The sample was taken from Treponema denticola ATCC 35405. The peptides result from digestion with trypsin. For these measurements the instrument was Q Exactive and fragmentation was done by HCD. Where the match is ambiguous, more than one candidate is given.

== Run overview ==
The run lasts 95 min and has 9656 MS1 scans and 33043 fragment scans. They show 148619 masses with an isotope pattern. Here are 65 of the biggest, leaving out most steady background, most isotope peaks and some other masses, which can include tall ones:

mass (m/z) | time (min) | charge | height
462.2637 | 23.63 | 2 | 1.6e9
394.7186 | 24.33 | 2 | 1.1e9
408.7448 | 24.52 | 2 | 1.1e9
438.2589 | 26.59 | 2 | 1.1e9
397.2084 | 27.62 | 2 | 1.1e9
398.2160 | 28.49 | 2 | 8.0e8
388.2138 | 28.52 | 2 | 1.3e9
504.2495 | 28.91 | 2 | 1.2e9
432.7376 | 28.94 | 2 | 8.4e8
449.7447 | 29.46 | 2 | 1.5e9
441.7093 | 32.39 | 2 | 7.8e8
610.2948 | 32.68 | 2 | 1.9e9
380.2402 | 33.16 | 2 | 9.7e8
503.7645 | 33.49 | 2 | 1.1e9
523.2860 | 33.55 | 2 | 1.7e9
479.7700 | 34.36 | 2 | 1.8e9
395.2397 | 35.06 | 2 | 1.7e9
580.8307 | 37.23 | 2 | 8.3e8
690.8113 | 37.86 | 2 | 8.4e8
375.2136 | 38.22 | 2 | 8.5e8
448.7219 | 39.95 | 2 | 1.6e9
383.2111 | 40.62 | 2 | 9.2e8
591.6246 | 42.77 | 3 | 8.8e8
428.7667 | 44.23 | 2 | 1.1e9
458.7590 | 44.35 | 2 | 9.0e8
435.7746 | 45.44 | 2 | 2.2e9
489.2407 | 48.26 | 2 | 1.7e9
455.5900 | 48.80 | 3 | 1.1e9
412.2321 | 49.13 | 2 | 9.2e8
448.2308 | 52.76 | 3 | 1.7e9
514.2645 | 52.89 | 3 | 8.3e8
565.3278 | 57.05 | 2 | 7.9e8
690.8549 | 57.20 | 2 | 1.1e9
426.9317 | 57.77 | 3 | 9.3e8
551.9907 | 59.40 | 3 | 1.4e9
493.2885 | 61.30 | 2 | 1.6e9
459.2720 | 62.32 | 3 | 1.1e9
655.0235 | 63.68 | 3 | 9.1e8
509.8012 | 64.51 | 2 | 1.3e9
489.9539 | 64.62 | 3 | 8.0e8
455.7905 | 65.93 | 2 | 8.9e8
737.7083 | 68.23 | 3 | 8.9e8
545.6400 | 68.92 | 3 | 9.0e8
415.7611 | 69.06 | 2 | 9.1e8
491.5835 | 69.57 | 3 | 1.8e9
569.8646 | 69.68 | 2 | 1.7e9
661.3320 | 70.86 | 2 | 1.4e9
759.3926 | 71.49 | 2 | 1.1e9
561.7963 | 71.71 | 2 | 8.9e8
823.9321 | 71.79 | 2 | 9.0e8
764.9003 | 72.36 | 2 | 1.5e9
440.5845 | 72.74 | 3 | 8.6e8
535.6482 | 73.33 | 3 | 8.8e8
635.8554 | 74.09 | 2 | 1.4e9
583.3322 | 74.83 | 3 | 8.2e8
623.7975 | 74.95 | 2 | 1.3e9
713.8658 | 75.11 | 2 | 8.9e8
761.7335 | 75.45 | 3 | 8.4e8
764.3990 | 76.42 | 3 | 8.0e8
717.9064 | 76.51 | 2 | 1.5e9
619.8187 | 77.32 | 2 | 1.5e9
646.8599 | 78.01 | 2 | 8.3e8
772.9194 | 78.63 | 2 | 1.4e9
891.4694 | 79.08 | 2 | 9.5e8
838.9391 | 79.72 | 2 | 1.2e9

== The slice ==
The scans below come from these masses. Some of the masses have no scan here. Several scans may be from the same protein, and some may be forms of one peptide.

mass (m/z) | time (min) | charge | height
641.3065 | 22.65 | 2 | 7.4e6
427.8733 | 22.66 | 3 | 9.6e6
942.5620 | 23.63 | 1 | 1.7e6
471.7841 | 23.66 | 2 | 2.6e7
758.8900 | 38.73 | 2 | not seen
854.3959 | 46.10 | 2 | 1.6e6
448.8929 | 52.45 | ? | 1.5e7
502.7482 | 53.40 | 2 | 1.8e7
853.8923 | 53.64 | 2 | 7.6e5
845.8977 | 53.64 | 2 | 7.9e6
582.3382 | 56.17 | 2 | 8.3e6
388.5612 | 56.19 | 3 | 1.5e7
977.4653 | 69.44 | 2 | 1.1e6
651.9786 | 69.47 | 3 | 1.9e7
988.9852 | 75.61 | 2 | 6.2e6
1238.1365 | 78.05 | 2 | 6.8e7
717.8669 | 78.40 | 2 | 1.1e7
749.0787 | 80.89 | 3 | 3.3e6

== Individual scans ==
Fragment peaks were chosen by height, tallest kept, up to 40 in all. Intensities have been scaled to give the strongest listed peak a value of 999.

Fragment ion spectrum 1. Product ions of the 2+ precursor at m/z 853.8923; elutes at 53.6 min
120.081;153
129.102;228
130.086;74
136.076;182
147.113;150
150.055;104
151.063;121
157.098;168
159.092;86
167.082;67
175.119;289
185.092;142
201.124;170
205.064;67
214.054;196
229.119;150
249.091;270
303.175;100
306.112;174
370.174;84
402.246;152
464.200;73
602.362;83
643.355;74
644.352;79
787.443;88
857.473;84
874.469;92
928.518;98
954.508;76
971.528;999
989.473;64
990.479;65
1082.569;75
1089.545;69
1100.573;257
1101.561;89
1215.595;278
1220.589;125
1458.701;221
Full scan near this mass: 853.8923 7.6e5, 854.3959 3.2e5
Candidate: TM(+15.99)GWDEPSGQTVVQR
Est. probability: 0.99
Source protein: Aspartyl/glutamyl-tRNA(Asn/Gln) amidotransferase subunit B (gatB, P61348)
What each peak is: 175.119: y1, 303.175: y2, 402.246: y3, 602.362: y5, 787.443: y7, 874.469: y8, 971.528: y9, 1100.573: y10, 1215.595: y11, 1458.701: y13, 249.091: b2, 306.112: b3, 954.508: y9-17, 1082.569: y10-18, 185.092: b2-64, 201.124: int. TV, 205.064: int. M(+15.99)G, 370.174: int. PSGQ, 159.092: imm W

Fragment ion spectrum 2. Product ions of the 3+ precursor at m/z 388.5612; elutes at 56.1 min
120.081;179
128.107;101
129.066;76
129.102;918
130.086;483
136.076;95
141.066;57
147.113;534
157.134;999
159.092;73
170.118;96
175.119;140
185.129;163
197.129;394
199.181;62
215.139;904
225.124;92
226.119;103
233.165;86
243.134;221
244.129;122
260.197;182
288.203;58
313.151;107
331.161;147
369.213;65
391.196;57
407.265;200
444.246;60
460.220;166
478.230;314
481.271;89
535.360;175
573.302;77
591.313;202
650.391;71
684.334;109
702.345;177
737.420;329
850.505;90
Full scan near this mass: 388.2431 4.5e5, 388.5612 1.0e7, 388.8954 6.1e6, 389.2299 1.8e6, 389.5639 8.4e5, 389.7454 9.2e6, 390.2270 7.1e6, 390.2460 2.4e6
Candidate: ALELSDKFIK
Est. probability: 0.99
Source protein: Aspartyl/glutamyl-tRNA(Asn/Gln) amidotransferase subunit B (gatB, P61348)
What each peak is: 147.113: y1, 260.197: y2, 407.265: y3, 535.360: y4, 650.391: y5, 737.420: y6, 369.213: y6^2, 850.505: y7, 185.129: b2, 129.102: y1-18, 130.086: y1-17, 481.271: y8-18^2, 157.134: a2, 215.139: int. LE-28, 225.124: int. LE-18, 243.134: int. LE, 244.129: int. DK, 313.151: int. SDK-18, 331.161: int. SDK, 391.196: int. DKF, 444.246: int. LSDK, 478.230: int. SDKF, 120.081: imm F

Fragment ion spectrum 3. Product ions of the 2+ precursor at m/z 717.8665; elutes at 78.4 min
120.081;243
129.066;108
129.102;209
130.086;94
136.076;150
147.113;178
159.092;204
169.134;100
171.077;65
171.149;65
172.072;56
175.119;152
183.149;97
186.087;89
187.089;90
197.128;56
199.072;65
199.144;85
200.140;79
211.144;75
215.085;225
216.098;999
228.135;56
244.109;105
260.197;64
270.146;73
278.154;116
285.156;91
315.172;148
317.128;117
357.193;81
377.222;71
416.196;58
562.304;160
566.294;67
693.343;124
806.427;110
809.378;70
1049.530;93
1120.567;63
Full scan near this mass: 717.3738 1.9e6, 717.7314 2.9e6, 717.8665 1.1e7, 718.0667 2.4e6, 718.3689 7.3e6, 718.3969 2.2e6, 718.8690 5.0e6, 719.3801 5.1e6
Candidate: TNVAGWLMGQVMK
Est. probability: 0.99
Source protein: Aspartyl/glutamyl-tRNA(Asn/Gln) amidotransferase subunit B (gatB, P61348)
What each peak is: 147.113: y1, 278.154: y2, 377.222: y3, 562.304: y5, 693.343: y6, 806.427: y7, 1049.530: y9, 1120.567: y10, 216.098: b2, 129.102: y1-18, 130.086: y1-17, 199.072: b2-17, 129.066: int. AG, 186.087: int. GQ, 200.140: int. QV-28, 228.135: int. QV, 244.109: int. GW, 285.156: int. NVA, 317.128: int. MGQ, 357.193: int. GWL, 416.196: int. MGQV, 159.092: imm W

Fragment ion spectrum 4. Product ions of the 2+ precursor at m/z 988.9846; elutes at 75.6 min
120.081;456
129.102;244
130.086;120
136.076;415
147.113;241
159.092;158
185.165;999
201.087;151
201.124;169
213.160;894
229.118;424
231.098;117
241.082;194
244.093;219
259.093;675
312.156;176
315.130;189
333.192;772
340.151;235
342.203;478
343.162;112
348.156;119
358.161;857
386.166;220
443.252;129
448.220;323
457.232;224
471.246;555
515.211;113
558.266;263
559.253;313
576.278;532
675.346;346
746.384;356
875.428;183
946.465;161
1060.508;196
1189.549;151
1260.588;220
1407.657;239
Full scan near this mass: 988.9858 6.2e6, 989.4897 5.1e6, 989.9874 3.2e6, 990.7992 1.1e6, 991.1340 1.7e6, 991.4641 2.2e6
Candidate: IVEEVFAENAEAVQDWK
Est. probability: 0.99
Source protein: Aspartyl/glutamyl-tRNA(Asn/Gln) amidotransferase subunit B (gatB, P61348)
What each peak is: 147.113: y1, 333.192: y2, 448.220: y3, 576.278: y4, 675.346: y5, 746.384: y6, 875.428: y7, 946.465: y8, 1060.508: y9, 1189.549: y10, 1260.588: y11, 1407.657: y12, 213.160: b2, 342.203: b3, 471.246: b4, 129.102: y1-18, 130.086: y1-17, 558.266: y4-18, 559.253: y4-17, 185.165: a2, 443.252: a4, 201.087: int. AE, 201.124: int. VE-28, 229.118: int. VE, 231.098: int. EE-28, 241.082: int. EE-18, 244.093: int. EN, 259.093: int. EE, 315.130: int. AEN, 340.151: int. VEE-18, 343.162: int. VQD, 348.156: int. FAE, 358.161: int. VEE, 386.166: int. AENA, 457.232: int. VEEV, 120.081: imm F, 159.092: imm W

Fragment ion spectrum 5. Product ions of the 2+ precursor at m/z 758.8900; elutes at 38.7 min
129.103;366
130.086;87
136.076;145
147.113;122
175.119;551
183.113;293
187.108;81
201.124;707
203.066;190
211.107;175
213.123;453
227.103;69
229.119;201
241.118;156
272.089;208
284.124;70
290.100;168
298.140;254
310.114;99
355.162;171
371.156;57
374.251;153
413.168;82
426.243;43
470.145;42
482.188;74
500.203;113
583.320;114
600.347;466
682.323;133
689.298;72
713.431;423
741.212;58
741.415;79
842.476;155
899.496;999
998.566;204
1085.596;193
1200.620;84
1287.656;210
Candidate: EVSDSVGELPEAKR picked at isotope +1
Est. probability: 0.99
Source protein: Aspartyl/glutamyl-tRNA(Asn/Gln) amidotransferase subunit B (gatB, P61348)
What each peak is: 175.119: y1, 374.251: y3, 600.347: y5, 713.431: y6, 842.476: y7, 899.496: y8, 998.566: y9, 1085.596: y10, 1200.620: y11, 1287.656: y12, 229.119: b2, 583.320: y5-17, 211.107: b2-18, 298.140: b3-18, 413.168: b4-18, 500.203: b5-18, 201.124: a2, 187.108: int. VS, 203.066: int. SD, 227.103: int. PE, 272.089: int. SDS-18, 290.100: int. SDS

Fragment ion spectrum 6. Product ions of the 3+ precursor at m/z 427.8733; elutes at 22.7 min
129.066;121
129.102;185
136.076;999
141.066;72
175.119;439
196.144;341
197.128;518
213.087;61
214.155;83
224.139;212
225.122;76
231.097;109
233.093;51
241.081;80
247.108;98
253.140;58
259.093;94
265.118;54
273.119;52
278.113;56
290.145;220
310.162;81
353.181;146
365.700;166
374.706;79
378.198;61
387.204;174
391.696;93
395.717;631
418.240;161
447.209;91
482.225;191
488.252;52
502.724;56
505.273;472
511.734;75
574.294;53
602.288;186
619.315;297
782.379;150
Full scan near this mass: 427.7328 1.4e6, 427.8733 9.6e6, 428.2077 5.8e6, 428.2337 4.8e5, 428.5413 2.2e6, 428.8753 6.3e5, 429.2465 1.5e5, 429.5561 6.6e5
Candidate: QLEEYNSKDR
Est. probability: 0.99
Source protein: Aspartyl/glutamyl-tRNA(Asn/Gln) amidotransferase subunit B (gatB, P61348)
What each peak is: 175.119: y1, 290.145: y2, 418.240: y3, 505.273: y4, 253.140: y4^2, 619.315: y5, 310.162: y5^2, 782.379: y6, 391.696: y6^2, 273.119: y2-17, 602.288: y5-17, 447.209: y7-18^2, 511.734: y8-18^2, 224.139: b2-18, 225.122: b2-17, 353.181: b3-18, 482.225: b4-18, 214.155: a2, 231.097: int. EE-28, 241.081: int. EE-18, 259.093: int. EE, 278.113: int. YN, 136.076: imm Y

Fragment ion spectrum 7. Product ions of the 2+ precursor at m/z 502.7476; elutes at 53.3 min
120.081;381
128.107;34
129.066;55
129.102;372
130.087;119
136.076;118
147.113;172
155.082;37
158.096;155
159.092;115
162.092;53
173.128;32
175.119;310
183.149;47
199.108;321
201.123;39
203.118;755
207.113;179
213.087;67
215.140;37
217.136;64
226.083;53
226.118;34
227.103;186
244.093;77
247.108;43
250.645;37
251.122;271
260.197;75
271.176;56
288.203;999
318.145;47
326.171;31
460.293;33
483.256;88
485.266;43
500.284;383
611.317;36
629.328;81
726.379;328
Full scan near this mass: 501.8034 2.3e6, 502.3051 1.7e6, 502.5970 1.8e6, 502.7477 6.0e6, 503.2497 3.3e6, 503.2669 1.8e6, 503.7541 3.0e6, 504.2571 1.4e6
Candidate: FMPEPDLR
Est. probability: 0.99
Source protein: Aspartyl/glutamyl-tRNA(Asn/Gln) amidotransferase subunit B (gatB, P61348)
What each peak is: 175.119: y1, 288.203: y2, 500.284: y4, 250.645: y4^2, 629.328: y5, 726.379: y6, 271.176: y2-17, 483.256: y4-17, 611.317: y5-18, 251.122: a2, 199.108: int. PE-28, 213.087: int. PD, 227.103: int. PE, 326.171: int. PDL, 120.081: imm F

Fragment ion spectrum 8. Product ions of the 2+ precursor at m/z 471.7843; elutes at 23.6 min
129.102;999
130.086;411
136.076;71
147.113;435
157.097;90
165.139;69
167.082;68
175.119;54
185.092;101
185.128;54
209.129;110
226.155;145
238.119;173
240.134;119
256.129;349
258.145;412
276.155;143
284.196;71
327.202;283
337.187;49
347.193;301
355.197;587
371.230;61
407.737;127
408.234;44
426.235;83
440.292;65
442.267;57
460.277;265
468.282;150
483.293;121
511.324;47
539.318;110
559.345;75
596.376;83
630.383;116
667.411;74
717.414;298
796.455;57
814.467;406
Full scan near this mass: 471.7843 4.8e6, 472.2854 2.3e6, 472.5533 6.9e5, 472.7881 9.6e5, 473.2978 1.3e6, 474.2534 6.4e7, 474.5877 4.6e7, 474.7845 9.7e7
Candidate: KPSAVIAEK
Est. probability: 0.99
Source protein: Aspartyl/glutamyl-tRNA(Asn/Gln) amidotransferase subunit B (gatB, P61348)
What each peak is: 147.113: y1, 276.155: y2, 347.193: y3, 460.277: y4, 559.345: y5, 630.383: y6, 717.414: y7, 814.467: y8, 407.737: y8^2, 226.155: b2, 483.293: b5, 596.376: b6, 667.411: b7, 796.455: b8, 129.102: y1-18, 130.086: y1-17, 258.145: y2-18, 442.267: y4-18, 209.129: b2-17, 157.097: int. PS-28, 167.082: int. PS-18, 185.092: int. PS, 185.128: int. IA, 238.119: int. PSA-18, 256.129: int. PSA, 284.196: int. AVI, 355.197: int. PSAV, 371.230: int. SAVI, 468.282: int. PSAVI, 539.318: int. PSAVIA

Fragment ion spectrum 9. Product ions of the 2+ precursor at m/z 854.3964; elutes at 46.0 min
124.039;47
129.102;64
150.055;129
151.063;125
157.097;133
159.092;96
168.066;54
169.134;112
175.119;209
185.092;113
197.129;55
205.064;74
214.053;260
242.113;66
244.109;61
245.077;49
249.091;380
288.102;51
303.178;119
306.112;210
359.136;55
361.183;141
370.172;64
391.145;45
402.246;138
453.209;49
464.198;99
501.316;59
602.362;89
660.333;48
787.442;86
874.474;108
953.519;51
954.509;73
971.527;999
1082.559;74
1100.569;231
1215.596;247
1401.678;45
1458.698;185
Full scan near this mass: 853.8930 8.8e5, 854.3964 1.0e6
Candidate: TM(+15.99)GWDEPSGQTVVQR picked at isotope +1
Est. probability: 0.99
Source protein: Aspartyl/glutamyl-tRNA(Asn/Gln) amidotransferase subunit B (gatB, P61348)
What each peak is: 175.119: y1, 303.178: y2, 402.246: y3, 501.316: y4, 602.362: y5, 787.442: y7, 874.474: y8, 971.527: y9, 1100.569: y10, 1215.596: y11, 1401.678: y12, 1458.698: y13, 249.091: b2, 306.112: b3, 953.519: y9-18, 954.509: y9-17, 1082.559: y10-18, 185.092: b2-64, 242.113: b3-64, 288.102: b3-18, 205.064: int. M(+15.99)G, 244.109: int. GW, 245.077: int. DE, 359.136: int. GWD, 370.172: int. PSGQ, 391.145: int. M(+15.99)GW, 159.092: imm W

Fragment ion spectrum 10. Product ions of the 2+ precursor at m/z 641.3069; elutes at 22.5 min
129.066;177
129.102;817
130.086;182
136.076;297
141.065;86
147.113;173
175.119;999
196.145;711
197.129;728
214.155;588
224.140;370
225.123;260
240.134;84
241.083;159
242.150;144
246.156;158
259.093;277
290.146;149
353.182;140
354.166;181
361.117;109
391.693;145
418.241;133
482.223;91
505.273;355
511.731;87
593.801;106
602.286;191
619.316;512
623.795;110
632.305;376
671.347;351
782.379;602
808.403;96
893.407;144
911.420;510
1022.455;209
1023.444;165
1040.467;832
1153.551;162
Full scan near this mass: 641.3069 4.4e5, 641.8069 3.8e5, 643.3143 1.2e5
Same neutral mass as scan 6, at another charge and at about the same time. The peaks in common include scan 6's y1, y2, y3, y4, y5, y6 and y6^2.
Candidate: QLEEYNSKDR
Est. probability: 0.99
Source protein: Aspartyl/glutamyl-tRNA(Asn/Gln) amidotransferase subunit B (gatB, P61348)
What each peak is: 175.119: y1, 290.146: y2, 418.241: y3, 505.273: y4, 619.316: y5, 782.379: y6, 391.693: y6^2, 911.420: y7, 1040.467: y8, 1153.551: y9, 242.150: b2, 602.286: y5-17, 893.407: y7-18, 1022.455: y8-18, 1023.444: y8-17, 511.731: y8-18^2, 224.140: b2-18, 225.123: b2-17, 353.182: b3-18, 354.166: b3-17, 482.223: b4-18, 214.155: a2, 632.305: prec-18^2, 241.083: int. EE-18, 259.093: int. EE, 136.076: imm Y

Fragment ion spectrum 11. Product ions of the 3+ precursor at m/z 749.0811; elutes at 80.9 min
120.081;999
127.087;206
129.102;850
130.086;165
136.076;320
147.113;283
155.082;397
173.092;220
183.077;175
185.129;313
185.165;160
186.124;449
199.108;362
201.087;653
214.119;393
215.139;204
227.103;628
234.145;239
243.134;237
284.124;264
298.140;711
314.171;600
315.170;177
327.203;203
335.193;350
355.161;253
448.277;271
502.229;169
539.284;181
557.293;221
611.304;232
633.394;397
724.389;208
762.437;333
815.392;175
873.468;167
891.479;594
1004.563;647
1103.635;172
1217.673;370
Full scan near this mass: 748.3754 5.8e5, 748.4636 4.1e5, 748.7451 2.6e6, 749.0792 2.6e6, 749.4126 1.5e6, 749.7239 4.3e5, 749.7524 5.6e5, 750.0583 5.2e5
Candidate: FGPEAIAELVNVIEEGKITSK picked at isotope +1
Est. probability: 0.99
Source protein: Aspartyl/glutamyl-tRNA(Asn/Gln) amidotransferase subunit B (gatB, P61348)
What each peak is: 147.113: y1, 234.145: y2, 335.193: y3, 448.277: y4, 633.394: y6, 762.437: y7, 891.479: y8, 1004.563: y9, 1103.635: y10, 1217.673: y11, 502.229: b5, 815.392: b8, 129.102: y1-18, 130.086: y1-17, 873.468: y8-18, 284.124: int. GPE, 298.140: int. PEA, 314.171: int. EAI, 327.203: int. LVN, 355.161: int. GPEA, 611.304: int. PEAIAE, 120.081: imm F

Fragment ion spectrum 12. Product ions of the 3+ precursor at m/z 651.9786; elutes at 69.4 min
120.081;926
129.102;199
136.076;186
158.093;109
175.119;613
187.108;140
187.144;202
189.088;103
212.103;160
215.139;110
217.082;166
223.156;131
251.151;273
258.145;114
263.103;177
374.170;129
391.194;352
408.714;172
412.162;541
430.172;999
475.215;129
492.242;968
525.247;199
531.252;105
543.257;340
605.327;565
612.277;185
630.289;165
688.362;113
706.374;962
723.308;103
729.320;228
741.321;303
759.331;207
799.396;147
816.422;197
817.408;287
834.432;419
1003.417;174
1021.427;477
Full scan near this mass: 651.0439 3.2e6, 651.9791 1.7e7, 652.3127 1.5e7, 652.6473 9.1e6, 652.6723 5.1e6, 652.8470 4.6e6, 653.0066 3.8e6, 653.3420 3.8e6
Candidate: EYHLSEFDVQTLTSER
Est. probability: 0.99
Source protein: Aspartyl/glutamyl-tRNA(Asn/Gln) amidotransferase subunit B (gatB, P61348)
What each peak is: 175.119: y1, 391.194: y3, 492.242: y4, 605.327: y5, 706.374: y6, 834.432: y7, 430.172: b3, 543.257: b4, 630.289: b5, 759.331: b6, 1021.427: b8, 158.093: y1-17, 374.170: y3-17, 475.215: y4-17, 688.362: y6-18, 816.422: y7-18, 817.408: y7-17, 408.714: y7-18^2, 412.162: b3-18, 525.247: b4-18, 612.277: b5-18, 741.321: b6-18, 1003.417: b8-18, 187.144: int. TL-28, 189.088: int. TS, 215.139: int. TL, 217.082: int. SE, 223.156: int. HL-28, 251.151: int. HL, 263.103: int. FD, 120.081: imm F, 136.076: imm Y

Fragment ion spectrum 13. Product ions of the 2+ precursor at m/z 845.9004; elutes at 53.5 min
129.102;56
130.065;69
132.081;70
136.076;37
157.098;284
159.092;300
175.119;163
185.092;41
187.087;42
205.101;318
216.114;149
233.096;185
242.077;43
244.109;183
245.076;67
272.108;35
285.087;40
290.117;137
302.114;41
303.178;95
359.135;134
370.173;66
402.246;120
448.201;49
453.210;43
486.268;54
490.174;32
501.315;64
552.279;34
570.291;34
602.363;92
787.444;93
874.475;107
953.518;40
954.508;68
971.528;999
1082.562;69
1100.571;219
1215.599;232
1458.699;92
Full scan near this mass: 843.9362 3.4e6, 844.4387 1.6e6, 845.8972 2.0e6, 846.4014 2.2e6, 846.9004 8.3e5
Compared with scan 1, this peptide measures about 15.98 Da lighter. Recurring here: that scan's y3, y5, y7, y8, y9, y10, y11 and y13.
Candidate: TMGWDEPSGQTVVQR
Est. probability: 0.99
Source protein: Aspartyl/glutamyl-tRNA(Asn/Gln) amidotransferase subunit B (gatB, P61348)
What each peak is: 175.119: y1, 303.178: y2, 402.246: y3, 501.315: y4, 602.363: y5, 787.444: y7, 874.475: y8, 971.528: y9, 486.268: y9^2, 1100.571: y10, 1215.599: y11, 1458.699: y13, 233.096: b2, 290.117: b3, 953.518: y9-18, 954.508: y9-17, 1082.562: y10-18, 272.108: b3-18, 205.101: a2, 157.098: int. PS-28, 185.092: int. PS, 216.114: int. GW-28, 244.109: int. GW, 245.076: int. DE, 302.114: int. WD, 359.135: int. GWD, 370.173: int. PSGQ, 490.174: int. MGWD, 570.291: int. PSGQTV, 159.092: imm W

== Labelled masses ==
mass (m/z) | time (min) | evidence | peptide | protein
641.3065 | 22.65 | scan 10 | QLEEYNSKDR | gatB
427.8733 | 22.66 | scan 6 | QLEEYNSKDR | gatB
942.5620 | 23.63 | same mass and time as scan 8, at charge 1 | KPSAVIAEK | gatB
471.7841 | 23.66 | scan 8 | KPSAVIAEK | gatB
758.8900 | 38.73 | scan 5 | EVSDSVGELPEAKR picked at isotope +1 | gatB
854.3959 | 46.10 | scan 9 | TM(+15.99)GWDEPSGQTVVQR picked at isotope +1 | gatB
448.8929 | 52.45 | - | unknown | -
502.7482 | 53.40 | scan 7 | FMPEPDLR | gatB
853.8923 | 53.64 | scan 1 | TM(+15.99)GWDEPSGQTVVQR | gatB
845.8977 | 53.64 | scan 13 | TMGWDEPSGQTVVQR | gatB
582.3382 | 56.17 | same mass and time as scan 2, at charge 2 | ALELSDKFIK | gatB
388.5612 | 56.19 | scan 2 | ALELSDKFIK | gatB
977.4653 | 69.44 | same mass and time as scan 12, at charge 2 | EYHLSEFDVQTLTSER | gatB
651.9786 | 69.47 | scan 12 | EYHLSEFDVQTLTSER | gatB
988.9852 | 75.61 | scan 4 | IVEEVFAENAEAVQDWK | gatB
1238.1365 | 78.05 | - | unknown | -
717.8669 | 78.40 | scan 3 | TNVAGWLMGQVMK | gatB
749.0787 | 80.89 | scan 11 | FGPEAIAELVNVIEEGKITSK picked at isotope +1 | gatB

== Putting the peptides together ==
- Scans 1, 2, 3, 4, 5, 6, 7, 8, 9, 10, 11, 12 and 13: 10 peptides of Aspartyl/glutamyl-tRNA(Asn/Gln) amidotransferase subunit B (gatB, P61348). These scans cover residues 245-254, 264-278, 288-319, 325-340, 383-403, 418-426, 440-456 and 460-472 of its 493 residues.